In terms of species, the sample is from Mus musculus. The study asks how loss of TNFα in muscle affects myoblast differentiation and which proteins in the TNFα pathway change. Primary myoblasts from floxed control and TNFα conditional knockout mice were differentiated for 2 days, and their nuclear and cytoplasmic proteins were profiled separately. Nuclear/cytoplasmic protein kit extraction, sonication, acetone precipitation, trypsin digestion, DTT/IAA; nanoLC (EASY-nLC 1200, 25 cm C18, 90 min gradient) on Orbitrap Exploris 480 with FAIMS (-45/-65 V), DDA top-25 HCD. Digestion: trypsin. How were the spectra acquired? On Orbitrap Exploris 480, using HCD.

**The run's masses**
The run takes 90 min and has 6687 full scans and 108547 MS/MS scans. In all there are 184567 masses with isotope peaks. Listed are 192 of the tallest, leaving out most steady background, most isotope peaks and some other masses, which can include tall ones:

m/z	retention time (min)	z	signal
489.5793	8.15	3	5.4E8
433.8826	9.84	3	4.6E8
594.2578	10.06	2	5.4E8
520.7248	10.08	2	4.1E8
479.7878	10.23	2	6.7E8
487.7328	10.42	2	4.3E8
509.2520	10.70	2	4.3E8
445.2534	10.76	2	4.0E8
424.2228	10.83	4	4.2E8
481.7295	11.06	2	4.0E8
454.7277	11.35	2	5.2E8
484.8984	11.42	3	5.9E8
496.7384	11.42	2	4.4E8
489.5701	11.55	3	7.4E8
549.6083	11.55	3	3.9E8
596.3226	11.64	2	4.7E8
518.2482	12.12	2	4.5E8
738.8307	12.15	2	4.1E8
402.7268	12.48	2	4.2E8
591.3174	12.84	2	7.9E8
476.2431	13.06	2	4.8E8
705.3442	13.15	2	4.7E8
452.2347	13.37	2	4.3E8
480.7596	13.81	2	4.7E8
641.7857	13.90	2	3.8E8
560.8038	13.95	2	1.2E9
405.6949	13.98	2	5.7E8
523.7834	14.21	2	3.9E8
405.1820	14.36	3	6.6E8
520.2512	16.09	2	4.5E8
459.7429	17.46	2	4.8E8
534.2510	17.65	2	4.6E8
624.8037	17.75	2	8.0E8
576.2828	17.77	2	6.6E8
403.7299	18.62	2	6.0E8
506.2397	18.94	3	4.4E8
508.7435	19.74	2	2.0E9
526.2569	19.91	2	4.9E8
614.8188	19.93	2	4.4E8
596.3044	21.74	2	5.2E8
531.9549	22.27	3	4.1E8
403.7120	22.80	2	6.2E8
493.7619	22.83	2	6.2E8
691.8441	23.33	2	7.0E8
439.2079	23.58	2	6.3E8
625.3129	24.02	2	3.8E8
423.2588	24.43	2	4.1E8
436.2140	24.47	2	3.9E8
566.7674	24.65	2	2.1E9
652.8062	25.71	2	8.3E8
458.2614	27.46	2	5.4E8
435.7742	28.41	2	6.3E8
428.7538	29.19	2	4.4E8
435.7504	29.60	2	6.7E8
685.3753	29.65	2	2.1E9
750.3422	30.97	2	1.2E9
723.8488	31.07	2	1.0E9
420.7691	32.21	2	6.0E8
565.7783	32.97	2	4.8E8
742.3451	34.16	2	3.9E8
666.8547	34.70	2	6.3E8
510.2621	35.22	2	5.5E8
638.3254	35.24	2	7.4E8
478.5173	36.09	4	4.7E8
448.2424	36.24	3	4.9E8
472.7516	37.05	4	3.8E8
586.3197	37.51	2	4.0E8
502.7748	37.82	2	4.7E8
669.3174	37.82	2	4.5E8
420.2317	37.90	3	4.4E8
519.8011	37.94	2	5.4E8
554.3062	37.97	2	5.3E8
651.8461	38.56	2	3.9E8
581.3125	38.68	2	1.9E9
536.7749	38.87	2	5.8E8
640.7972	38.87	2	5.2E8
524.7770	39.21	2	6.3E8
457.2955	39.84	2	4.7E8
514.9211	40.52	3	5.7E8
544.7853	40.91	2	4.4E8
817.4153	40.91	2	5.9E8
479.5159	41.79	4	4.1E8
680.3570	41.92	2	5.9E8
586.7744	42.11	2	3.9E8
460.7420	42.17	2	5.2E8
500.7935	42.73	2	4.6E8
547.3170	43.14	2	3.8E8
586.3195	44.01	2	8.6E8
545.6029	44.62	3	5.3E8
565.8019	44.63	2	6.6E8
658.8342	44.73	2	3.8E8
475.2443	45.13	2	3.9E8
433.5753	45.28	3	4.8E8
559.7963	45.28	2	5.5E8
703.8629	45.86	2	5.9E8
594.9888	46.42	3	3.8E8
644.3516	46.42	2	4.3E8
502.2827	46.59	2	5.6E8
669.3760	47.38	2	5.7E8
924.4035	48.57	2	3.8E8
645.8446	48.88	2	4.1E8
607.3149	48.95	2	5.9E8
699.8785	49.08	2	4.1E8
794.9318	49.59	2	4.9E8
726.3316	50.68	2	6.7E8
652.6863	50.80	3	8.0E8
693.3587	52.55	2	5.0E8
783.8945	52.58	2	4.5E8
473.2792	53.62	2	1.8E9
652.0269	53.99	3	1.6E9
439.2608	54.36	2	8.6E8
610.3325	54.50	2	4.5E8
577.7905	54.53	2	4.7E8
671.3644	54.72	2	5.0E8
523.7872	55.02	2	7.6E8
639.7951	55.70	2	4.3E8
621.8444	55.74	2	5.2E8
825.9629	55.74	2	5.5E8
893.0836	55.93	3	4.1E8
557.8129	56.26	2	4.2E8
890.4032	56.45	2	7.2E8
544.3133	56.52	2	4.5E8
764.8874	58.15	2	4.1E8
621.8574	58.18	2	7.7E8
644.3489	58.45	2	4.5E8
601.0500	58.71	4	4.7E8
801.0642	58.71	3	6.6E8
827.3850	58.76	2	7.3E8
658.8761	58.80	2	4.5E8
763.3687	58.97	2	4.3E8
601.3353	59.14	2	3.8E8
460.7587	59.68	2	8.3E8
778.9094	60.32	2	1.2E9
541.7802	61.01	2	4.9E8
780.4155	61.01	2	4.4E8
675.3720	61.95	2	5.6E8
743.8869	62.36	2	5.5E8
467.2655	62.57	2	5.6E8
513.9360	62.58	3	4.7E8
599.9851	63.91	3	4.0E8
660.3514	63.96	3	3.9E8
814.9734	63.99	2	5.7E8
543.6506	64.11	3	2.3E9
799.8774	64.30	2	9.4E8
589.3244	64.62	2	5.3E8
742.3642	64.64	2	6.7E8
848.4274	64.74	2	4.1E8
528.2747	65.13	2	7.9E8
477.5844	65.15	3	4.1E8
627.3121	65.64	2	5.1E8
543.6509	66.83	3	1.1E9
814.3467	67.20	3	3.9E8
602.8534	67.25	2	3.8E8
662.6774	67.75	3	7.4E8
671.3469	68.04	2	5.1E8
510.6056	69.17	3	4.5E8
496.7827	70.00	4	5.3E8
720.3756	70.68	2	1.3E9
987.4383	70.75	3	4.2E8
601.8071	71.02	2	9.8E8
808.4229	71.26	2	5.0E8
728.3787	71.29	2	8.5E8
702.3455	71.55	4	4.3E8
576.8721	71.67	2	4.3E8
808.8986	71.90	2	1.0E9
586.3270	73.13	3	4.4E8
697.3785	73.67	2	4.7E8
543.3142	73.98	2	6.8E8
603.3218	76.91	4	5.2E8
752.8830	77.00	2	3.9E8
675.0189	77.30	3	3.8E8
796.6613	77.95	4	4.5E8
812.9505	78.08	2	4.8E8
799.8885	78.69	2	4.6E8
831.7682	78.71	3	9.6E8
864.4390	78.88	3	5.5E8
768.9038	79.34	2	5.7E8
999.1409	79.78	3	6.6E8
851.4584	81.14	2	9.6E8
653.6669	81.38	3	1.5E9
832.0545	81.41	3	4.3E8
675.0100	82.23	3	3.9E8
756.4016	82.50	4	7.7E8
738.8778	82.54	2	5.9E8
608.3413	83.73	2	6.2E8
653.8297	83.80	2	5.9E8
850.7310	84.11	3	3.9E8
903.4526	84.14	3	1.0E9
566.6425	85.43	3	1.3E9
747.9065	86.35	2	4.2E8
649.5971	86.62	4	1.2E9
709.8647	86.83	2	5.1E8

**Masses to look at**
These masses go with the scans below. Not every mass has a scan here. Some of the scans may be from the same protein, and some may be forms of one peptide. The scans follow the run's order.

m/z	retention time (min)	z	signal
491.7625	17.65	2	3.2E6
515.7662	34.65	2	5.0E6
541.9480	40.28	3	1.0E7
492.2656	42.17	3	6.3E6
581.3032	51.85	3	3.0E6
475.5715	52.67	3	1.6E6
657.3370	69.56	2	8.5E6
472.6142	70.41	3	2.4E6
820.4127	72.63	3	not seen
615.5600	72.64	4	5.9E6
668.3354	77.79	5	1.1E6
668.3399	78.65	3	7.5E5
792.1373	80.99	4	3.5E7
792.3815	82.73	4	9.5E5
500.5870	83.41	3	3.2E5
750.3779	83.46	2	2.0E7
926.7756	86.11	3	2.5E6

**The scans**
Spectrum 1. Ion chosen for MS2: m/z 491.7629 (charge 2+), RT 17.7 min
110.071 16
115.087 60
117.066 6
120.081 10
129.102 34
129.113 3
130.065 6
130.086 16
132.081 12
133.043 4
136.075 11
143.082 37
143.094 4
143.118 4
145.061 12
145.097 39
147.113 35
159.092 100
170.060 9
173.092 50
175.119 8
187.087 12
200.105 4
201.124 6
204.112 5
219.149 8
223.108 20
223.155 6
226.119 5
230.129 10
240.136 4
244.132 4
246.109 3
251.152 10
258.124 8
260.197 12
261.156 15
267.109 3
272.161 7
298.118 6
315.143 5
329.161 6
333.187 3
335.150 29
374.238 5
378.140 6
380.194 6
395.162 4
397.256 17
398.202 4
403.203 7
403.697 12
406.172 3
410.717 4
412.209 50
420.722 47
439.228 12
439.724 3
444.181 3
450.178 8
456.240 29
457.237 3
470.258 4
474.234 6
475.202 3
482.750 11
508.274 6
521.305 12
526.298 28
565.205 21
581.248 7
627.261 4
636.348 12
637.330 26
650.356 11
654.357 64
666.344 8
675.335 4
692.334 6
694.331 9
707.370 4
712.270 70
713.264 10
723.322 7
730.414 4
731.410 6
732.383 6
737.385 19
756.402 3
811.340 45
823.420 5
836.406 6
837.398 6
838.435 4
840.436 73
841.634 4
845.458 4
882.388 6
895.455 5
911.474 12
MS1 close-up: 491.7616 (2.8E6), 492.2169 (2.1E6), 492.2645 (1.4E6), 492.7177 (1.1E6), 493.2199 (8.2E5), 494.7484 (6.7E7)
Leading candidate: AAWQEHLK
Match confidence: 90%
Protein: Bifunctional glutamate/proline--tRNA ligase (Eprs1, Q8CGC7)
Marked peaks:
| m/z | ion |
|---|---|
| 110.071 | immonium H |
| 115.087 | a(2) |
| 129.102 | y(1)-H2O |
| 130.086 | y(1)-NH3 |
| 143.082 | b(2) |
| 147.113 | y(1) |
| 159.092 | immonium W |
| 223.155 | HL-CO internal |
| 230.129 | AW-CO internal |
| 251.152 | HL internal |
| 258.124 | AW internal |
| 260.197 | y(2) |
| 267.109 | EH internal |
| 315.143 | WQ internal |
| 329.161 | b(3) |
| 380.194 | EHL internal |
| 397.256 | y(3) |
| 412.209 | y(6)-NH3^2 |
| 420.722 | y(6)^2 |
| 456.240 | y(7)^2 |
| 482.750 | parent-H2O^2 |
| 526.298 | y(4) |
| 581.248 | WQEH internal |
| 636.348 | y(5)-H2O |
| 637.330 | y(5)-NH3 |
| 654.357 | y(5) |
| 723.322 | b(6) |
| 836.406 | b(7) |
| 840.436 | y(6) |
| 911.474 | y(7) |

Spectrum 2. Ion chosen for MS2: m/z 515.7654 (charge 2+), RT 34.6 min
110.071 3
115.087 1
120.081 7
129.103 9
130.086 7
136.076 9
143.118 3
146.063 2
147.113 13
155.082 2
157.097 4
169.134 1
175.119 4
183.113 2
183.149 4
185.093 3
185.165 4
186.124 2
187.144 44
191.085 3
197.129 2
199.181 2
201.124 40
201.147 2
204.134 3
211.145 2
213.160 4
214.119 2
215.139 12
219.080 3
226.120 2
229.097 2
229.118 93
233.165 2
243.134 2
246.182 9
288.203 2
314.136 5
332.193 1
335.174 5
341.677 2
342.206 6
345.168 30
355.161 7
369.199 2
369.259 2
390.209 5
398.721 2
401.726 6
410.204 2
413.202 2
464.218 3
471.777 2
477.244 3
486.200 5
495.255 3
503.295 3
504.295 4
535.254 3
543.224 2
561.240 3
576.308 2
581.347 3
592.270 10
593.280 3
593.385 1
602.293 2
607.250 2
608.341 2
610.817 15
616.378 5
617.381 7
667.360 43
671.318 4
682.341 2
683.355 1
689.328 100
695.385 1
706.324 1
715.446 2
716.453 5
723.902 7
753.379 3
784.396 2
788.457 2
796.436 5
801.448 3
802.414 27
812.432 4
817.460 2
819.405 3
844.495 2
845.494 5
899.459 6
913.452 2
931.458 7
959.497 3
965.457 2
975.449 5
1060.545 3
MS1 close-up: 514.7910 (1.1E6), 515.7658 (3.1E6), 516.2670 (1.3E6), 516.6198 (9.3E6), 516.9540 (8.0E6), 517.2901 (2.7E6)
Leading candidate: VELPGAEMGK
Match confidence: 99%
Protein: Bifunctional glutamate/proline--tRNA ligase (Eprs1, Q8CGC7)
Marked peaks:
| m/z | ion |
|---|---|
| 129.103 | y(1)-H2O |
| 130.086 | y(1)-NH3 |
| 147.113 | y(1) |
| 155.082 | PG internal |
| 183.149 | LP-CO internal |
| 186.124 | y(2)-H2O |
| 201.124 | a(2) |
| 204.134 | y(2) |
| 211.145 | LP internal |
| 215.139 | EL-CO internal |
| 226.120 | PGA internal |
| 229.118 | b(2) |
| 243.134 | EL internal |
| 335.174 | y(3) |
| 342.206 | b(3) |
| 345.168 | y(7)^2 |
| 355.161 | PGAE internal |
| 464.218 | y(4) |
| 486.200 | PGAEM internal |
| 535.254 | y(5) |
| 543.224 | PGAEMG internal |
| 592.270 | y(6) |
| 671.318 | y(7)-H2O |
| 689.328 | y(7) |
| 784.396 | y(8)-H2O |
| 802.414 | y(8) |
| 913.452 | y(9)-H2O |
| 931.458 | y(9) |

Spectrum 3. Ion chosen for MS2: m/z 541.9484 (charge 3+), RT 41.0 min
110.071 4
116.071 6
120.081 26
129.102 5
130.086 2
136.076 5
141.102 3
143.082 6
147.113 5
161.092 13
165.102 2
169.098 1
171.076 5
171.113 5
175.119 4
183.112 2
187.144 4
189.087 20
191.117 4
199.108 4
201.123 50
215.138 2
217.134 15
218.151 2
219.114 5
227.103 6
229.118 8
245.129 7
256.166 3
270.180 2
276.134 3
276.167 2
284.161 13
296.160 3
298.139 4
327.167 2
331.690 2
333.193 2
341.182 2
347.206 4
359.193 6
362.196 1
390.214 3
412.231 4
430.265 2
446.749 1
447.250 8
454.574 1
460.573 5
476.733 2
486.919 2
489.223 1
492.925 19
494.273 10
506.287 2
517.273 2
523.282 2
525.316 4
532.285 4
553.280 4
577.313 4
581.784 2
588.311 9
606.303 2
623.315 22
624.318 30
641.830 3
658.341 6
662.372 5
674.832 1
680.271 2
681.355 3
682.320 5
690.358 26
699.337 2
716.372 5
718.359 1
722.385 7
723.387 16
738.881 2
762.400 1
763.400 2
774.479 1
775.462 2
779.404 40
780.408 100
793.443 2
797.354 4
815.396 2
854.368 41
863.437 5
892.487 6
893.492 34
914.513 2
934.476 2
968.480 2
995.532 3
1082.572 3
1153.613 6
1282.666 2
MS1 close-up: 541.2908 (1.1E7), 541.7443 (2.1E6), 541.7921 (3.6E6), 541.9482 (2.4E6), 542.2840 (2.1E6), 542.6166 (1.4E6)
Leading candidate: FPPEASGYLHIGHAK
Match confidence: 99%
Protein: Bifunctional glutamate/proline--tRNA ligase (Eprs1, Q8CGC7)
Marked peaks:
| m/z | ion |
|---|---|
| 110.071 | immonium H |
| 120.081 | immonium F |
| 129.102 | y(1)-H2O |
| 130.086 | y(1)-NH3 |
| 136.076 | immonium Y |
| 147.113 | y(1) |
| 201.123 | y(2)-NH3 |
| 217.134 | a(2) |
| 218.151 | y(2) |
| 245.129 | b(2) |
| 298.139 | PEA internal |
| 331.690 | y(6)^2 |
| 412.231 | y(4) |
| 460.573 | y(13)^3 |
| 492.925 | y(14)^3 |
| 525.316 | y(5) |
| 577.313 | y(11)^2 |
| 641.830 | y(12)^2 |
| 662.372 | y(6) |
| 681.355 | y(13)-H2O^2 |
| 690.358 | y(13)^2 |
| 738.881 | y(14)^2 |
| 775.462 | y(7) |
| 995.532 | y(9) |
| 1082.572 | y(10) |
| 1153.613 | y(11) |
| 1282.666 | y(12) |
Probable co-eluting peptide: DLGDEYGWK [z=2] - b(2) 229.118, y(2) 333.193, y(3) 390.214, y(4) 553.280, y(5) 682.320, y(7) 854.368

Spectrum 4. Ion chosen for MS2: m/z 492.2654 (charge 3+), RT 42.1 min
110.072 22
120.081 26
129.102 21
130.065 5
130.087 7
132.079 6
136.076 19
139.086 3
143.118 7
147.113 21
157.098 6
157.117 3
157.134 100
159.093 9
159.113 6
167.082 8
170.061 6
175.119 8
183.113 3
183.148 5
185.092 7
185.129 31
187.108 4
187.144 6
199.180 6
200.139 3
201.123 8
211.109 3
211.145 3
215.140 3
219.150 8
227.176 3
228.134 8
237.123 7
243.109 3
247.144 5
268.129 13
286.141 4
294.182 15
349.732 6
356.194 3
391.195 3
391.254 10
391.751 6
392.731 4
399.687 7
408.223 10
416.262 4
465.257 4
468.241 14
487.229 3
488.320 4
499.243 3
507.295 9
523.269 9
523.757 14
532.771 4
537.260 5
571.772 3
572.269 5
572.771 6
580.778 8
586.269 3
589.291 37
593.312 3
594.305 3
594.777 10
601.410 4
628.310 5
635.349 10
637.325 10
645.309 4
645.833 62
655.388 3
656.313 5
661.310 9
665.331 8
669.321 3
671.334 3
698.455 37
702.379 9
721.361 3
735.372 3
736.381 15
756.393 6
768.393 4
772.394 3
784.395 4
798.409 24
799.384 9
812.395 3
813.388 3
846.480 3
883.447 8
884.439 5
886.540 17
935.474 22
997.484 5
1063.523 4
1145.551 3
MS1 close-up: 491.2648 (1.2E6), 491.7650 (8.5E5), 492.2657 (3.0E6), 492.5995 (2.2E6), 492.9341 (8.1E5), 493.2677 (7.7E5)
Leading candidate: ALLNQHYQVNFK
Match confidence: 99%
Protein: Bifunctional glutamate/proline--tRNA ligase (Eprs1, Q8CGC7)
Marked peaks:
| m/z | ion |
|---|---|
| 110.072 | immonium H |
| 120.081 | immonium F |
| 129.102 | y(1)-H2O |
| 130.087 | y(1)-NH3 |
| 136.076 | immonium Y |
| 147.113 | y(1) |
| 157.134 | a(2) |
| 185.129 | b(2) |
| 199.180 | LL-CO internal |
| 200.139 | LN-CO internal |
| 227.176 | LL internal |
| 228.134 | LN internal |
| 243.109 | NQ internal |
| 294.182 | y(2) |
| 356.194 | LNQ internal |
| 391.195 | y(3)-NH3 |
| 408.223 | y(3) |
| 468.241 | y(7)^2 |
| 507.295 | y(4) |
| 523.757 | y(8)-NH3^2 |
| 580.778 | y(9)-NH3^2 |
| 589.291 | y(9)^2 |
| 635.349 | y(5) |
| 637.325 | y(10)-NH3^2 |
| 645.833 | y(10)^2 |
| 702.379 | y(11)^2 |
| 798.409 | y(6) |
| 935.474 | y(7) |
| 1063.523 | y(8) |

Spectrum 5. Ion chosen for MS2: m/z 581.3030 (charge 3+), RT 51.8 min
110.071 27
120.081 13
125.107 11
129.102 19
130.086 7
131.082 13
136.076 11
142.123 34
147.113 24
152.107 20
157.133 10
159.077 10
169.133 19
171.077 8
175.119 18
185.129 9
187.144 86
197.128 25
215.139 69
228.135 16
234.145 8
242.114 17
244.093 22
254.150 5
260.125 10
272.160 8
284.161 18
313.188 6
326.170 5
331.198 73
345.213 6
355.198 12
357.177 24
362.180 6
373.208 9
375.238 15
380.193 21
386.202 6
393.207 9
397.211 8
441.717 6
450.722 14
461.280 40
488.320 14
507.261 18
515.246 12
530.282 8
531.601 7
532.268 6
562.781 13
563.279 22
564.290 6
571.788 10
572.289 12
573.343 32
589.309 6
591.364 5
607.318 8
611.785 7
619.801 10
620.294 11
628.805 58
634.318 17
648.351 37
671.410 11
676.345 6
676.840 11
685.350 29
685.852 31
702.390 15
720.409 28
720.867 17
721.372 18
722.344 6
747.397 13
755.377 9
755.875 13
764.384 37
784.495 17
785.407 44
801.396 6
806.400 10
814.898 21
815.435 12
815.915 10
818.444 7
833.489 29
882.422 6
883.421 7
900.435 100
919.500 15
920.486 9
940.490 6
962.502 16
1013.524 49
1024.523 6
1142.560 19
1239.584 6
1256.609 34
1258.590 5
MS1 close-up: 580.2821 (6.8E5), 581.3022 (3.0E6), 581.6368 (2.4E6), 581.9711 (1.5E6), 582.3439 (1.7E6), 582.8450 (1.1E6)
Leading candidate: LTSAINELN(deam)HC(cam)LSLR
Match confidence: 99%
Protein: Bifunctional glutamate/proline--tRNA ligase (Eprs1, Q8CGC7)
Marked peaks:
| m/z | ion |
|---|---|
| 110.071 | immonium H |
| 131.082 | SA-CO internal |
| 157.133 | AI-CO internal |
| 159.077 | SA internal |
| 175.119 | y(1) |
| 185.129 | AI internal |
| 187.144 | a(2) |
| 197.128 | b(2)-H2O |
| 215.139 | b(2) |
| 228.135 | IN internal |
| 242.114 | TSA-H2O internal |
| 244.093 | NE internal |
| 254.150 | SAI-H2O internal |
| 260.125 | TSA internal |
| 272.160 | SAI internal |
| 284.161 | b(3)-H2O |
| 345.213 | a(4) |
| 355.198 | b(4)-H2O |
| 357.177 | INE internal |
| 373.208 | b(4) |
| 375.238 | y(3) |
| 386.202 | SAIN internal |
| 393.207 | y(6)^2 |
| 441.717 | y(7)-H2O^2 |
| 450.722 | y(7)^2 |
| 488.320 | y(4) |
| 507.261 | y(8)^2 |
| 562.781 | y(9)-H2O^2 |
| 563.279 | y(9)-NH3^2 |
| 571.788 | y(9)^2 |
| 572.289 | y(9)^2 iso1 |
| 619.801 | y(10)-H2O^2 |
| 620.294 | y(10)-NH3^2 |
| 628.805 | y(10)^2 |
| 648.351 | y(5) |
| 676.345 | y(11)-H2O^2 |
| 676.840 | y(11)-NH3^2 |
| 685.350 | y(11)^2 |
| 685.852 | y(11)^2 iso1 |
| 720.867 | y(12)^2 |
| 721.372 | y(12)^2 iso1 |
| 755.377 | y(13)-H2O^2 |
| 755.875 | y(13)-NH3^2 |
| 764.384 | y(13)^2 |
| 785.407 | y(6) |
| 806.400 | y(14)-NH3^2 |
| 814.898 | y(14)^2 |
| 882.422 | y(7)-H2O |
| 883.421 | y(7)-NH3 |
| 900.435 | y(7) |
| 1013.524 | y(8) |
| 1142.560 | y(9) |
| 1239.584 | y(10)-NH3 |
| 1256.609 | y(10) |

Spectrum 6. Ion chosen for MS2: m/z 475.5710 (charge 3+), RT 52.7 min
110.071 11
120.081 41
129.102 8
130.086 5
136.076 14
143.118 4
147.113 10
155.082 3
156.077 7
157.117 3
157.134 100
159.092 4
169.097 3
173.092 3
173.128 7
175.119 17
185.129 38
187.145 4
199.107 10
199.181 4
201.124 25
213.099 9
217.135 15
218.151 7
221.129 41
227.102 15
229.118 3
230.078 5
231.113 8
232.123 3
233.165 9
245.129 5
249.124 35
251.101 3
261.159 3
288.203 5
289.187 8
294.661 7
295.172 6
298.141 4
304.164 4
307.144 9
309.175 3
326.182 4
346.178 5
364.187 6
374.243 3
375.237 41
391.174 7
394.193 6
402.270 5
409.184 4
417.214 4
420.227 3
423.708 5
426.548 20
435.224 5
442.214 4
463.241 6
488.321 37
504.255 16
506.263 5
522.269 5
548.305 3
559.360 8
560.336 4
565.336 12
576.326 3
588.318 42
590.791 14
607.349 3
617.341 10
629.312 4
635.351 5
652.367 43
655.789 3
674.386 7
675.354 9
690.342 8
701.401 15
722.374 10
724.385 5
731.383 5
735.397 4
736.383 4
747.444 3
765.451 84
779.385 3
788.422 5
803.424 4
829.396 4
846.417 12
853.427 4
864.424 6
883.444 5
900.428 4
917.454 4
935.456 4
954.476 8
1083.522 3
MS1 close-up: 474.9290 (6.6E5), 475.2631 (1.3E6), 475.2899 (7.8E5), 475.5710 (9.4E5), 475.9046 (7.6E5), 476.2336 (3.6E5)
Against scan 3, this peptide measures about 199.13 Da lighter. The peaks in common include that scan's b(2). Shifted by that mass, divided by the ion's charge: scan 3's y(4) to 213.099 (y(2) here), y(5) to 326.182 (y(3) here), y(6) to 463.241 (y(4) here), y(6)^2 to 232.123 (y(4)^2 here), y(7) to 576.326 (y(5) here).
Leading candidate: FPPEASGYLHIGH
Match confidence: 90%
Protein: Bifunctional glutamate/proline--tRNA ligase (Eprs1, Q8CGC7)
Marked peaks:
| m/z | ion |
|---|---|
| 110.071 | immonium H |
| 120.081 | immonium F |
| 136.076 | immonium Y |
| 156.077 | y(1) |
| 213.099 | y(2) |
| 217.135 | a(2) |
| 232.123 | y(4)^2 |
| 245.129 | b(2) |
| 326.182 | y(3) |
| 426.548 | y(12)^3 |
| 463.241 | y(4) |
| 576.326 | y(5) |
| 590.791 | y(11)^2 |
| 883.444 | y(8) |
| 954.476 | y(9) |
| 1083.522 | y(10) |

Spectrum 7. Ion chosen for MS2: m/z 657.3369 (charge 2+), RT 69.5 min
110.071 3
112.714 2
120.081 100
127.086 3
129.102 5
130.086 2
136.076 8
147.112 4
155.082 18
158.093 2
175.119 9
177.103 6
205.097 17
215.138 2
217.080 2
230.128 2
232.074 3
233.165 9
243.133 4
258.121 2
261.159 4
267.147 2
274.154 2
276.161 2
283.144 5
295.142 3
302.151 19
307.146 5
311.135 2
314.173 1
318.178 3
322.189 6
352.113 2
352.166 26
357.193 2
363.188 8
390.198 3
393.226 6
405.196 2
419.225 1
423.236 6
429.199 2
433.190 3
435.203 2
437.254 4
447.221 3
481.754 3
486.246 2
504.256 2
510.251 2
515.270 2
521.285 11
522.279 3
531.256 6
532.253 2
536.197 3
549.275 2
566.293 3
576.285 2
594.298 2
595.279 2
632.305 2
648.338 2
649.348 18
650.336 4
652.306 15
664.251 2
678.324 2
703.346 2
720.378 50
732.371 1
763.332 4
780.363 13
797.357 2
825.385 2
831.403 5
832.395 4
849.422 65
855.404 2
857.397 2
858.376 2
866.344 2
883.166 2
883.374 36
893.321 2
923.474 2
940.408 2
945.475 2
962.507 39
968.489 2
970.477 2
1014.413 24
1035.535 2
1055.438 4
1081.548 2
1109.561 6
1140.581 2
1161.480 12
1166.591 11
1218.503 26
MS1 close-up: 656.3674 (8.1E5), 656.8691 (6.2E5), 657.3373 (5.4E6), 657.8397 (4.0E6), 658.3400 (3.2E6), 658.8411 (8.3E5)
Leading candidate: FGFLEAQQAFR
Match confidence: 99%
Protein: Bifunctional glutamate/proline--tRNA ligase (Eprs1, Q8CGC7)
Marked peaks:
| m/z | ion |
|---|---|
| 120.081 | immonium F |
| 158.093 | y(1)-NH3 |
| 175.119 | y(1) |
| 177.103 | a(2) |
| 205.097 | b(2) |
| 215.138 | LE-CO internal |
| 233.165 | FL-CO internal |
| 243.133 | LE internal |
| 261.159 | FL internal |
| 314.173 | LEA internal |
| 322.189 | y(2) |
| 352.166 | b(3) |
| 393.226 | y(3) |
| 447.221 | GFLE internal |
| 481.754 | y(8)^2 |
| 504.256 | y(4)-NH3 |
| 521.285 | y(4) |
| 576.285 | b(5)-H2O |
| 594.298 | b(5) |
| 632.305 | y(5)-NH3 |
| 648.338 | parent-H2O^2 |
| 649.348 | y(5) |
| 703.346 | y(6)-NH3 |
| 720.378 | y(6) |
| 831.403 | y(7)-H2O |
| 832.395 | y(7)-NH3 |
| 849.422 | y(7) |
| 945.475 | y(8)-NH3 |
| 962.507 | y(8) |
| 1109.561 | y(9) |
| 1166.591 | y(10) |

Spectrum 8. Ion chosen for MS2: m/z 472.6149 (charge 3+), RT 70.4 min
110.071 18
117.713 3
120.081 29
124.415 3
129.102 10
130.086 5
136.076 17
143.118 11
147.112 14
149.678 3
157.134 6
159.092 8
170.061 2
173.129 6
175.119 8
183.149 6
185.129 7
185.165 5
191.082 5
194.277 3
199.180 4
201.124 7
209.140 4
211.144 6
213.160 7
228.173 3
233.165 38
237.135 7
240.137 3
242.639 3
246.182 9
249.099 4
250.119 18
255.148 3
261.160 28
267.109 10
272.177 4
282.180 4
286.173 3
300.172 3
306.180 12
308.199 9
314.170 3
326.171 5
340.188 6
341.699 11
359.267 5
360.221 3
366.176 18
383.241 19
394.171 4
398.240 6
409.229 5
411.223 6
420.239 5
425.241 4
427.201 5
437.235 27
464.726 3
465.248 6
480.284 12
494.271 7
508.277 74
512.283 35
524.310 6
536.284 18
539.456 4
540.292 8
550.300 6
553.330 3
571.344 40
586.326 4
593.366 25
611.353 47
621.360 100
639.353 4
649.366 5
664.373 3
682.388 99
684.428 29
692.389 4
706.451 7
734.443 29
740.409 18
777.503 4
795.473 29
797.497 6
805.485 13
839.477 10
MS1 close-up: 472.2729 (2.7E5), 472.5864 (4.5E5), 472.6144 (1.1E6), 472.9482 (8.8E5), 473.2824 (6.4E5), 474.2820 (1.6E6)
Leading candidate: PPLEALLAVEHVK
Match confidence: 99%
Protein: Bifunctional glutamate/proline--tRNA ligase (Eprs1, Q8CGC7)
Marked peaks:
| m/z | ion |
|---|---|
| 110.071 | immonium H |
| 129.102 | y(1)-H2O |
| 130.086 | y(1)-NH3 |
| 147.112 | y(1) |
| 157.134 | AL-CO internal |
| 183.149 | PL-CO internal |
| 185.129 | AL internal |
| 209.140 | HV-CO internal |
| 211.144 | PL internal |
| 228.173 | y(2)-H2O |
| 237.135 | HV internal |
| 246.182 | y(2) |
| 249.099 | EH-H2O internal |
| 267.109 | EH internal |
| 306.180 | y(5)^2 |
| 308.199 | b(3) |
| 314.170 | LEA internal |
| 340.188 | PLE internal |
| 341.699 | y(6)^2 |
| 366.176 | VEH internal |
| 383.241 | y(3) |
| 398.240 | y(7)^2 |
| 411.223 | PLEA internal |
| 437.235 | b(4) |
| 465.248 | VEHV internal |
| 480.284 | a(5) |
| 494.271 | y(4)-H2O |
| 508.277 | b(5) |
| 512.283 | y(4) |
| 524.310 | PLEAL internal |
| 593.366 | a(6) |
| 611.353 | y(5) |
| 621.360 | b(6) |
| 664.373 | y(6)-H2O |
| 682.388 | y(6) |
| 706.451 | a(7) |
| 734.443 | b(7) |
| 795.473 | y(7) |
| 805.485 | b(8) |

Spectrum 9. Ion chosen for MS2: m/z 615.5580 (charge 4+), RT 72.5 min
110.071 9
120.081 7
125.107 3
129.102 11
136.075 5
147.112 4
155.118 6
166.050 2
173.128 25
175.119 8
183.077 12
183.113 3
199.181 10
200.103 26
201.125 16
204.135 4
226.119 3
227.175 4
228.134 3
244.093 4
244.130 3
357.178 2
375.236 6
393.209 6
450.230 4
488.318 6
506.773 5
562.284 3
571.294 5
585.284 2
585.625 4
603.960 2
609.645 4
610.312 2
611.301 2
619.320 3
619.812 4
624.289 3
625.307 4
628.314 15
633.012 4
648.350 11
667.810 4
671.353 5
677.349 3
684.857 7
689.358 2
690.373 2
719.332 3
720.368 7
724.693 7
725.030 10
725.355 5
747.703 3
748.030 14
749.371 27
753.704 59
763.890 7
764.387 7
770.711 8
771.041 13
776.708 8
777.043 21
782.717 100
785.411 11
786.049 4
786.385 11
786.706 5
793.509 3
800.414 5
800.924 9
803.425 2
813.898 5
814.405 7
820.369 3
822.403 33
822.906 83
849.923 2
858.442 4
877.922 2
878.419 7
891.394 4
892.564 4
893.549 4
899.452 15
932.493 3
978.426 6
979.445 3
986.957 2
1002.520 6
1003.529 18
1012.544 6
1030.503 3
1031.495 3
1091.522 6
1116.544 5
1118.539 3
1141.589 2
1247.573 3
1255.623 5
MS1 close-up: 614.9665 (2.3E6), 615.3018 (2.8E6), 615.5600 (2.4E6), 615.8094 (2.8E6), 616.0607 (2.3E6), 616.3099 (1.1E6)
Compared with scan 5, this peptide measures about 717.32 Da heavier. The peaks in common include that scan's y(1), y(3), y(4), y(5), y(6) and y(6)^2.
Leading candidate: LSSC(cam)DRLTSAINELNHC(cam)LSLR
Match confidence: 99%
Protein: Bifunctional glutamate/proline--tRNA ligase (Eprs1, Q8CGC7)
Marked peaks:
| m/z | ion |
|---|---|
| 110.071 | immonium H |
| 173.128 | a(2) |
| 175.119 | y(1) |
| 183.113 | b(2)-H2O |
| 201.125 | b(2) |
| 228.134 | IN internal |
| 244.093 | NE internal |
| 357.178 | INE internal |
| 375.236 | y(3) |
| 393.209 | y(6)^2 |
| 450.230 | y(7)^2 |
| 488.318 | y(4) |
| 506.773 | y(8)^2 |
| 562.284 | y(9)-H2O^2 |
| 571.294 | y(9)^2 |
| 611.301 | parent-NH3^4 |
| 628.314 | y(10)^2 |
| 633.012 | y(16)^3 |
| 648.350 | y(5) |
| 671.353 | y(17)^3 |
| 684.857 | y(11)^2 |
| 720.368 | y(12)^2 |
| 724.693 | y(18)^3 |
| 725.030 | y(18)^3 iso1 |
| 753.704 | y(19)^3 |
| 763.890 | y(13)^2 |
| 764.387 | y(13)^2 iso1 |
| 782.717 | y(20)^3 |
| 785.411 | y(6) |
| 899.452 | y(7) |
| 1012.544 | y(8) |
| 1091.522 | b(10) |
| 1141.589 | y(9) |
| 1255.623 | y(10) |

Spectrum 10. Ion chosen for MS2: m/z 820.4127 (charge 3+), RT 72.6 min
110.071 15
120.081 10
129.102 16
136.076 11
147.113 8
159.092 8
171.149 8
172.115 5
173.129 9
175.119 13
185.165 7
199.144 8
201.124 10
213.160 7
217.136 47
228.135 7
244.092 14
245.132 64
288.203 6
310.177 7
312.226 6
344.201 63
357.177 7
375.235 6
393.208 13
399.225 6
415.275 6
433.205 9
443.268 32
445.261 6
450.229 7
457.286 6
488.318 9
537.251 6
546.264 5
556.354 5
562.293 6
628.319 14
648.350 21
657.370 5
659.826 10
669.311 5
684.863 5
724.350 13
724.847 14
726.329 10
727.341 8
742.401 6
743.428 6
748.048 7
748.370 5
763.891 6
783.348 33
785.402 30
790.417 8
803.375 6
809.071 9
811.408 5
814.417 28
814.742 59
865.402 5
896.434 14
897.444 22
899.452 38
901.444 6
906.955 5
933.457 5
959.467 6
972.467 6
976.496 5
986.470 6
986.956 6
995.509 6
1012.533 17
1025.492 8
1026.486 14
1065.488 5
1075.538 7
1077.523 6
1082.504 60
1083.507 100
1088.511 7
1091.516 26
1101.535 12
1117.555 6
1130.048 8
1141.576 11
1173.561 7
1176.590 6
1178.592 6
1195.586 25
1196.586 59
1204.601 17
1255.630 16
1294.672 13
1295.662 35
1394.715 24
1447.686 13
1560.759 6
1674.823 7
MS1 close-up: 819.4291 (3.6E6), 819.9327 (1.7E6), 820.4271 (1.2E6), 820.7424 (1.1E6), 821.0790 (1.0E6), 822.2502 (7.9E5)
Same neutral mass as scan 9, at another charge and at about the same time. The peaks in common include scan 9's y(7), y(7)^2, y(8), y(9), y(10), y(10)^2, y(11)^2 and y(13)^2.
Leading candidate: LSSC(cam)DRLTSAINELNHC(cam)LSLR
Match confidence: 99%
Protein: Bifunctional glutamate/proline--tRNA ligase (Eprs1, Q8CGC7)
Marked peaks:
| m/z | ion |
|---|---|
| 110.071 | immonium H |
| 173.129 | a(2) |
| 175.119 | y(1) |
| 201.124 | b(2) |
| 288.203 | y(2) |
| 357.177 | INE internal |
| 375.235 | y(3) |
| 393.208 | y(6)^2 |
| 450.229 | y(7)^2 |
| 488.318 | y(4) |
| 537.251 | b(10)-H2O^2 |
| 546.264 | b(10)^2 |
| 562.293 | y(9)-H2O^2 |
| 628.319 | y(10)^2 |
| 648.350 | y(5) |
| 659.826 | b(12)^2 |
| 684.863 | y(11)^2 |
| 724.350 | b(13)^2 |
| 724.847 | b(13)^2 iso1 |
| 763.891 | y(13)^2 |
| 785.402 | y(6) |
| 814.417 | y(14)^2 |
| 814.742 | parent-NH3^3 |
| 897.444 | b(16)-H2O^2 |
| 899.452 | y(7) |
| 933.457 | b(8) |
| 986.470 | b(17)^2 |
| 995.509 | y(8)-NH3 |
| 1012.533 | y(8) |
| 1077.523 | b(19)-H2O^2 |
| 1091.516 | b(10) |
| 1130.048 | y(19)^2 |
| 1141.576 | y(9) |
| 1173.561 | y(20)^2 |
| 1204.601 | b(11) |
| 1255.630 | y(10) |
| 1447.686 | b(13) |
| 1560.759 | b(14) |
| 1674.823 | b(15) |
Probable co-eluting peptide: MIVVLGEIGGTEEYK [z=2] - y(1) 147.113, b(2) 245.132, y(2) 310.177, b(3) 344.201, b(4) 443.268, b(5) 556.354, y(5) 669.311, y(6) 726.329, y(7) 783.348, y(8) 896.434, y(10) 1082.504, y(11) 1195.586

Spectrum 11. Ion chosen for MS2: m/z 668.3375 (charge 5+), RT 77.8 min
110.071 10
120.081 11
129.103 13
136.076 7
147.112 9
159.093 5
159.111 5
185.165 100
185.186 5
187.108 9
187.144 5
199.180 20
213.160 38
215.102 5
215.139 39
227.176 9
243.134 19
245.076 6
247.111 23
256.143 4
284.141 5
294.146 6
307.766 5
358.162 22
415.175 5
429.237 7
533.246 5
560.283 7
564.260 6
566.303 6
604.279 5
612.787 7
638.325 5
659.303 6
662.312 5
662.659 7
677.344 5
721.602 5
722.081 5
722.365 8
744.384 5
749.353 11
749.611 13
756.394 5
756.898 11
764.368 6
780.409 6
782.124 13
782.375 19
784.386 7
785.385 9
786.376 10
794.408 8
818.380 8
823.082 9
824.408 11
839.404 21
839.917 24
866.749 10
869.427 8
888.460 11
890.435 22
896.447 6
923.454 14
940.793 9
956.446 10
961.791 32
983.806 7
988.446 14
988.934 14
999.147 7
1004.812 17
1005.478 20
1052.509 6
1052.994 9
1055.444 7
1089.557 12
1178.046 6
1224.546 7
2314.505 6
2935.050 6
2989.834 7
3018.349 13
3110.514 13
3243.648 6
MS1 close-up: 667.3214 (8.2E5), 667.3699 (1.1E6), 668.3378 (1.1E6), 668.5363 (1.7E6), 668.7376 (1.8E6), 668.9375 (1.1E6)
Leading candidate: VILEDVAMLHIKPDQFTYTSDHFETIM(ox)K
Match confidence: 99%
Protein: Bifunctional glutamate/proline--tRNA ligase (Eprs1, Q8CGC7)
Marked peaks:
| m/z | ion |
|---|---|
| 110.071 | immonium H |
| 120.081 | immonium F |
| 129.103 | y(1)-H2O |
| 136.076 | immonium Y |
| 147.112 | y(1) |
| 185.165 | a(2) |
| 213.160 | b(2) |
| 294.146 | y(2) |
| 358.162 | LED internal |
| 604.279 | y(10)-NH3^2 |
| 612.787 | y(10)^2 |
| 659.303 | y(16)^3 |
| 784.386 | y(6) |
| 785.385 | y(19)^3 |
| 786.376 | y(13)-CH4SO^2 |
| 818.380 | y(13)^2 |
| 823.082 | y(20)^3 |
| 866.749 | y(21)^3 |
| 890.435 | y(22)^3 |
| 923.454 | y(23)^3 |
| 956.446 | y(16)-CH4SO^2 |
| 961.791 | y(24)^3 |
| 988.446 | y(16)^2 |
| 1004.812 | y(25)^3 |
| 1052.509 | y(17)^2 |
| 1224.546 | y(10) |

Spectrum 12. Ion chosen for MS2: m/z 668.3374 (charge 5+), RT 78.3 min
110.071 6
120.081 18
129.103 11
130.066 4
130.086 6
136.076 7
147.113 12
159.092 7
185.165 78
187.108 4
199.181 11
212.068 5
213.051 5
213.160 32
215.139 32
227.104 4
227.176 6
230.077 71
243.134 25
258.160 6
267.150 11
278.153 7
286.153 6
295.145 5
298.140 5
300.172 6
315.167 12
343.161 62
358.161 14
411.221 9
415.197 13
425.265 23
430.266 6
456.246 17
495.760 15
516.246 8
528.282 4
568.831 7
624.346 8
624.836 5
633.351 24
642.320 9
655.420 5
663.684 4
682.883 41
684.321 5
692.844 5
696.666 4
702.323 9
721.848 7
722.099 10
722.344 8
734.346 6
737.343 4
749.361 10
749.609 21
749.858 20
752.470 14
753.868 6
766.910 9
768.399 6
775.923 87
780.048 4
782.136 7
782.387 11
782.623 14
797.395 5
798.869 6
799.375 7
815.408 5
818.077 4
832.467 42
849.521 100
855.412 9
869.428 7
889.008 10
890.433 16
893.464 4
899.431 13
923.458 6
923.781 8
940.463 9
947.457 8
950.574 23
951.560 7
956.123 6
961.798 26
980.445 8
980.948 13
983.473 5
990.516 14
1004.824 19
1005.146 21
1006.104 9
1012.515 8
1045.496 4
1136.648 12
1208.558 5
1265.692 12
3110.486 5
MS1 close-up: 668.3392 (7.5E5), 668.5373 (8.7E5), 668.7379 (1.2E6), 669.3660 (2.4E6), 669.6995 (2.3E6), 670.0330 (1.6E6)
Same precursor as scan 11. A modification may sit on another residue here, which would move the fragments between the two sites. Recurring here: that scan's b(2), y(1), y(22)^3, y(23)^3, y(24)^3 and y(25)^3.
Leading candidate: VILEDVAM(ox)LHIKPDQFTYTSDHFETIMK
Match confidence: 90%
Protein: Bifunctional glutamate/proline--tRNA ligase (Eprs1, Q8CGC7)
Marked peaks:
| m/z | ion |
|---|---|
| 110.071 | immonium H |
| 120.081 | immonium F |
| 129.103 | y(1)-H2O |
| 130.086 | y(1)-NH3 |
| 136.076 | immonium Y |
| 147.113 | y(1) |
| 185.165 | a(2) |
| 213.160 | b(2) |
| 278.153 | y(2) |
| 696.666 | y(17)^3 |
| 768.399 | y(6) |
| 780.048 | y(19)^3 |
| 890.433 | y(22)^3 |
| 923.458 | y(23)^3 |
| 961.798 | y(24)^3 |
| 980.445 | y(16)^2 |
| 980.948 | y(16)^2 iso1 |
| 1004.824 | y(25)^3 |
| 1208.558 | y(10) |

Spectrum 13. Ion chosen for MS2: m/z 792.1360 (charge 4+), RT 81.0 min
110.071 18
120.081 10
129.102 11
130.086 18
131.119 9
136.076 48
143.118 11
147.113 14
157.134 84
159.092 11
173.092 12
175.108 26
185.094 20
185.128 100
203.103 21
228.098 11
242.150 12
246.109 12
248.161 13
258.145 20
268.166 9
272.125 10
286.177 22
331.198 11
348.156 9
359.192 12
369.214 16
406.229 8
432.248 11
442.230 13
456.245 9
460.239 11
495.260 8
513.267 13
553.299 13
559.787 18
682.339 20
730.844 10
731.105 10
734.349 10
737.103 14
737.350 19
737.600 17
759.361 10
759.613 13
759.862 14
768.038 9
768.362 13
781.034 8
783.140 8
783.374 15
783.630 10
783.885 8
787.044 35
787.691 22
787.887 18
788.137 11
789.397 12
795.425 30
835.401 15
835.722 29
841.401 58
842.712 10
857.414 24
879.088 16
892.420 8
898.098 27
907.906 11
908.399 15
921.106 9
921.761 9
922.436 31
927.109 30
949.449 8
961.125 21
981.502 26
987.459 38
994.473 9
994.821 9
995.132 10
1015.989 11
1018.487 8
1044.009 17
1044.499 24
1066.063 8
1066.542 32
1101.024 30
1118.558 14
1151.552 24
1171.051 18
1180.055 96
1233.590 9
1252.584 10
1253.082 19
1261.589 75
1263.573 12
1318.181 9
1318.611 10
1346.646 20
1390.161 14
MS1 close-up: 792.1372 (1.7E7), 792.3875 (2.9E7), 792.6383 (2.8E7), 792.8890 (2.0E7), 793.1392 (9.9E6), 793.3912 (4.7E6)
Leading candidate: IATTSGLYGTNLMEHTEIDHWLEFSATK
Match confidence: 99%
Protein: Bifunctional glutamate/proline--tRNA ligase (Eprs1, Q8CGC7)
Marked peaks:
| m/z | ion |
|---|---|
| 110.071 | immonium H |
| 120.081 | immonium F |
| 129.102 | y(1)-H2O |
| 130.086 | y(1)-NH3 |
| 136.076 | immonium Y |
| 147.113 | y(1) |
| 157.134 | a(2) |
| 159.092 | immonium W |
| 173.092 | AT internal |
| 175.108 | TT-CO internal |
| 185.094 | TT-H2O internal |
| 185.128 | b(2) |
| 203.103 | TT internal |
| 228.098 | TSG-H2O internal |
| 246.109 | TSG internal |
| 248.161 | y(2) |
| 258.145 | SGL internal |
| 268.166 | b(3)-H2O |
| 286.177 | b(3) |
| 359.192 | TSGL internal |
| 369.214 | b(4)-H2O |
| 406.229 | y(4) |
| 456.245 | b(5)-H2O |
| 513.267 | b(6)-H2O |
| 553.299 | y(5) |
| 559.787 | y(9)^2 |
| 682.339 | y(6) |
| 734.349 | y(18)^3 |
| 768.038 | y(19)^3 |
| 787.044 | y(20)^3 |
| 787.887 | parent-NH3^4 |
| 788.137 | parent-NH3^4 iso1 |
| 795.425 | y(7) |
| 841.401 | y(21)^3 |
| 857.414 | y(14)^2 |
| 879.088 | y(22)^3 |
| 898.098 | y(23)^3 |
| 927.109 | y(24)^3 |
| 981.502 | y(8) |
| 987.459 | y(16)^2 |
| 994.473 | y(26)^3 |
| 1044.009 | y(17)^2 |
| 1101.024 | y(18)^2 |
| 1118.558 | y(9) |
| 1151.552 | y(19)^2 |
| 1171.051 | y(20)-H2O^2 |
| 1180.055 | y(20)^2 |
| 1233.590 | y(10) |
| 1252.584 | y(21)-H2O^2 |
| 1253.082 | y(21)-NH3^2 |
| 1261.589 | y(21)^2 |
| 1346.646 | y(23)^2 |
| 1390.161 | y(24)^2 |

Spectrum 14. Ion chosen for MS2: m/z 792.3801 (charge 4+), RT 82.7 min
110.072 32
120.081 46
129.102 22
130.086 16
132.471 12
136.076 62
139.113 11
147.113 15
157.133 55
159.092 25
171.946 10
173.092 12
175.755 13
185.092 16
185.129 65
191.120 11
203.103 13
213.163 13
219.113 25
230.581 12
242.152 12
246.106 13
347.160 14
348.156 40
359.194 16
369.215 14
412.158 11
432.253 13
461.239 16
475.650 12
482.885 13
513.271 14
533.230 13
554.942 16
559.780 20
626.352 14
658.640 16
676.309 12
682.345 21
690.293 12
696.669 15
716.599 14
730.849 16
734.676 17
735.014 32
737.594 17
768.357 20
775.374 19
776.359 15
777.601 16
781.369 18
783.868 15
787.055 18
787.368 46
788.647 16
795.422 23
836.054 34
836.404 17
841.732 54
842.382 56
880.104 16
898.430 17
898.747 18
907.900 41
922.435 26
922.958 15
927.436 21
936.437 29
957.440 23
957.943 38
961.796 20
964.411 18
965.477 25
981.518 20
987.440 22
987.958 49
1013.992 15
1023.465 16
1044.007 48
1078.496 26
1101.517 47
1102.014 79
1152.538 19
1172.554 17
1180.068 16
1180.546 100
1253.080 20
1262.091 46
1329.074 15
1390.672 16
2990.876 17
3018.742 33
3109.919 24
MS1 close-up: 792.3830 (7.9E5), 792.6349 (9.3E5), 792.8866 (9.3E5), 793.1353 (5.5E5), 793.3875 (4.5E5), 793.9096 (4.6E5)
Leading candidate: IATTSGLYGTN(deam)LMEHTEIDHWLEFSATK
Match confidence: 30%
Protein: Bifunctional glutamate/proline--tRNA ligase (Eprs1, Q8CGC7), if the peptide is right
Marked peaks:
| m/z | ion |
|---|---|
| 110.072 | immonium H |
| 120.081 | immonium F |
| 129.102 | y(1)-H2O |
| 130.086 | y(1)-NH3 |
| 136.076 | immonium Y |
| 147.113 | y(1) |
| 157.133 | a(2) |
| 159.092 | immonium W |
| 173.092 | AT internal |
| 185.092 | TT-H2O internal |
| 185.129 | b(2) |
| 203.103 | TT internal |
| 347.160 | TTSG internal |
| 359.194 | TSGL internal |
| 369.215 | b(4)-H2O |
| 513.271 | b(6)-H2O |
| 559.780 | y(9)^2 |
| 626.352 | b(7)-H2O |
| 658.640 | y(16)^3 |
| 682.345 | y(6) |
| 734.676 | y(18)^3 |
| 735.014 | y(18)^3 iso1 |
| 768.357 | y(19)^3 |
| 787.368 | y(20)^3 |
| 795.422 | y(7) |
| 841.732 | y(21)^3 |
| 898.430 | y(23)^3 |
| 927.436 | y(24)^3 |
| 965.477 | b(10) |
| 981.518 | y(8) |
| 987.440 | y(16)^2 |
| 1044.007 | y(17)^2 |
| 1101.517 | y(18)^2 |
| 1102.014 | y(18)^2 iso1 |
| 1180.546 | y(20)^2 |
| 1253.080 | y(21)-H2O^2 |
| 1262.091 | y(21)^2 |
| 1390.672 | y(24)^2 |

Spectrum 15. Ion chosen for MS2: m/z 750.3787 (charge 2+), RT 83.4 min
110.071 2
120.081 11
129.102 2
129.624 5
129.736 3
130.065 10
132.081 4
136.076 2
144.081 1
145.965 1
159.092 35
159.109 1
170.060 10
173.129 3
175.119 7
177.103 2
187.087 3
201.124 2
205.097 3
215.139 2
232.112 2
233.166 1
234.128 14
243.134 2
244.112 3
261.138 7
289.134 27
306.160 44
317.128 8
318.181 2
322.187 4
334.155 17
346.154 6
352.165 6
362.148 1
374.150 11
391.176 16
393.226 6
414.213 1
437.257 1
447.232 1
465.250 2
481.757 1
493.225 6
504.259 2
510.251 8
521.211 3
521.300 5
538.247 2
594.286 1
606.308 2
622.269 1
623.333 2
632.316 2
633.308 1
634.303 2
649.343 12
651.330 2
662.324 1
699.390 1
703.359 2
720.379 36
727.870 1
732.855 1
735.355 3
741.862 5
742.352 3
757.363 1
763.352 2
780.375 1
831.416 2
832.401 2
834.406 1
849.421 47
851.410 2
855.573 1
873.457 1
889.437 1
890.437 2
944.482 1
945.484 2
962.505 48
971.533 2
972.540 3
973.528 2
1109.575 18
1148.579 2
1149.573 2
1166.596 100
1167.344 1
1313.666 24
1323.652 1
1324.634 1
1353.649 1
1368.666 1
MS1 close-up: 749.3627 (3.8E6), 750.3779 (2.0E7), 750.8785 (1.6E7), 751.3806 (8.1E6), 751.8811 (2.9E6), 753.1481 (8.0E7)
Against scan 7, this peptide measures about 186.08 Da heavier. The peaks in common include that scan's y(3), y(5), y(6), y(7), y(8), y(8)^2, y(9) and y(10). Moved by the same mass: that scan's b(2) to 391.176 (b(3) here), b(3) to 538.247 (b(4) here), b(5) to 780.375 (b(6) here).
Leading candidate: WFGFLEAQQAFR
Match confidence: 99%
Protein: Bifunctional glutamate/proline--tRNA ligase (Eprs1, Q8CGC7)
Marked peaks:
| m/z | ion |
|---|---|
| 120.081 | immonium F |
| 159.092 | immonium W |
| 175.119 | y(1) |
| 177.103 | FG-CO internal |
| 205.097 | FG internal |
| 215.139 | LE-CO internal |
| 243.134 | LE internal |
| 306.160 | a(2) |
| 318.181 | GFL internal |
| 322.187 | y(2) |
| 334.155 | b(2) |
| 352.165 | FGF internal |
| 391.176 | b(3) |
| 393.226 | y(3) |
| 465.250 | FGFL internal |
| 481.757 | y(8)^2 |
| 504.259 | y(4)-NH3 |
| 510.251 | a(4) |
| 538.247 | b(4) |
| 623.333 | a(5) |
| 632.316 | y(5)-NH3 |
| 649.343 | y(5) |
| 651.330 | b(5) |
| 703.359 | y(6)-NH3 |
| 720.379 | y(6) |
| 741.862 | parent-NH3^2 |
| 780.375 | b(6) |
| 831.416 | y(7)-H2O |
| 832.401 | y(7)-NH3 |
| 849.421 | y(7) |
| 851.410 | b(7) |
| 945.484 | y(8)-NH3 |
| 962.505 | y(8) |
| 1109.575 | y(9) |
| 1148.579 | y(10)-H2O |
| 1149.573 | y(10)-NH3 |
| 1166.596 | y(10) |
| 1313.666 | y(11) |

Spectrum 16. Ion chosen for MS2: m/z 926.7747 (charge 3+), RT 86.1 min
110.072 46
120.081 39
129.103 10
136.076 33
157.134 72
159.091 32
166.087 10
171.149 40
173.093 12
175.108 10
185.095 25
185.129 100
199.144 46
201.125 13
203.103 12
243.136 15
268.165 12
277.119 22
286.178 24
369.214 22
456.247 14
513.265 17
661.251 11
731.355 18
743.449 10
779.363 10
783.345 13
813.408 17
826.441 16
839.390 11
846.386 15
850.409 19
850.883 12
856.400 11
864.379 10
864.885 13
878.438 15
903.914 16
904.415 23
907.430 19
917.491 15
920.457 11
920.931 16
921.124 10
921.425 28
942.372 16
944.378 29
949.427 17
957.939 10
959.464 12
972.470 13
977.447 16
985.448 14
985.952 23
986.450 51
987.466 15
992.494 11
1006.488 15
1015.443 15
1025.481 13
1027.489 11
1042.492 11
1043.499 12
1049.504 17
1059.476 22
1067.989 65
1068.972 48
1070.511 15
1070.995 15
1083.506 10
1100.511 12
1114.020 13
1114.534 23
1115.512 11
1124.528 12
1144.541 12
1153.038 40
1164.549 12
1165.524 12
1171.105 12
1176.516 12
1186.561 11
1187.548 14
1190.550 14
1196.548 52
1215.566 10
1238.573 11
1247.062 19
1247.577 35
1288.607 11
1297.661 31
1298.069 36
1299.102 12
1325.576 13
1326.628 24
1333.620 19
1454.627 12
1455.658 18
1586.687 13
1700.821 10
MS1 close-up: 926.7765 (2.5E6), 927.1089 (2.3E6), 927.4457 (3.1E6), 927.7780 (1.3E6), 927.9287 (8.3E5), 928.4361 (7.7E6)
Relative to scan 13, this peptide measures about 387.21 Da lighter. The peaks in common include that scan's b(2) and b(3). Moved by the same mass, divided by the ion's charge: that scan's y(5) to 166.087 (y(1) here), y(9) to 731.355 (y(5) here), y(10) to 846.386 (y(6) here), y(17)^2 to 850.409 (y(13)^2 here), y(18)^2 to 907.430 (y(14)^2 here).
Leading candidate: IATTSGLYGTNLMEHTEIDHWLEF
Match confidence: 99%
Protein: Bifunctional glutamate/proline--tRNA ligase (Eprs1, Q8CGC7)
Marked peaks:
| m/z | ion |
|---|---|
| 110.072 | immonium H |
| 120.081 | immonium F |
| 136.076 | immonium Y |
| 157.134 | a(2) |
| 159.091 | immonium W |
| 166.087 | y(1) |
| 173.093 | AT internal |
| 175.108 | TT-CO internal |
| 185.095 | TT-H2O internal |
| 185.129 | b(2) |
| 203.103 | TT internal |
| 243.136 | EI internal |
| 268.165 | b(3)-H2O |
| 277.119 | y(2)-H2O |
| 286.178 | b(3) |
| 369.214 | b(4)-H2O |
| 456.247 | b(5)-H2O |
| 513.265 | b(6)-H2O |
| 731.355 | y(5) |
| 846.386 | y(6) |
| 850.409 | y(13)^2 |
| 907.430 | y(14)^2 |
| 949.427 | y(15)-NH3^2 |
| 957.939 | y(15)^2 |
| 959.464 | y(7) |
| 977.447 | y(16)-H2O^2 |
| 986.450 | y(16)^2 |
| 1059.476 | y(17)-NH3^2 |
| 1067.989 | y(17)^2 |
| 1070.511 | y(8)-H2O |
| 1115.512 | y(18)-H2O^2 |
| 1124.528 | y(18)^2 |
| 1144.541 | y(19)-NH3^2 |
| 1153.038 | y(19)^2 |
| 1187.548 | y(20)-H2O^2 |
| 1196.548 | y(20)^2 |
| 1238.573 | y(21)-NH3^2 |
| 1247.062 | y(21)^2 |
| 1288.607 | y(22)-H2O^2 |
| 1326.628 | y(10) |
| 1455.658 | y(11) |
| 1586.687 | y(12) |

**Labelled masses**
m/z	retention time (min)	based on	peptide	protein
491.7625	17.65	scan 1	AAWQEHLK	Eprs1
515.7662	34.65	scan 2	VELPGAEMGK	Eprs1
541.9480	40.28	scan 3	FPPEASGYLHIGHAK	Eprs1
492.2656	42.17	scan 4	ALLNQHYQVNFK	Eprs1
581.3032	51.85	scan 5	LTSAINELN(deam)HC(cam)LSLR	Eprs1
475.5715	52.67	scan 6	FPPEASGYLHIGH	Eprs1
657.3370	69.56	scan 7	FGFLEAQQAFR	Eprs1
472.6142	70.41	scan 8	PPLEALLAVEHVK	Eprs1
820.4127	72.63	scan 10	LSSC(cam)DRLTSAINELNHC(cam)LSLR	Eprs1
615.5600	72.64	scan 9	LSSC(cam)DRLTSAINELNHC(cam)LSLR	Eprs1
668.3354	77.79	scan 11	VILEDVAMLHIKPDQFTYTSDHFETIM(ox)K	Eprs1
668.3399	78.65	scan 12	VILEDVAM(ox)LHIKPDQFTYTSDHFETIMK	Eprs1
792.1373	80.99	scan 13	IATTSGLYGTNLMEHTEIDHWLEFSATK	Eprs1
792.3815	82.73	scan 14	IATTSGLYGTN(deam)LMEHTEIDHWLEFSATK (only a guess)	Eprs1, if the peptide is right
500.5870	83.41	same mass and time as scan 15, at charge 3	WFGFLEAQQAFR	Eprs1
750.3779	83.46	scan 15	WFGFLEAQQAFR	Eprs1
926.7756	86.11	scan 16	IATTSGLYGTNLMEHTEIDHWLEF	Eprs1

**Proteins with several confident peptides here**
- Scans 1, 2, 3, 4, 5, 6, 7, 8, 9, 10, 11, 12, 13, 15 and 16: 13 peptides of Bifunctional glutamate/proline--tRNA ligase (Eprs1, Q8CGC7). These scans cover residues 13-25, 61-109, 132-139, 150-161, 188-197, 202-216, 218-229 and 251-278 of its 1512 residues. Scan 14 may belong here too.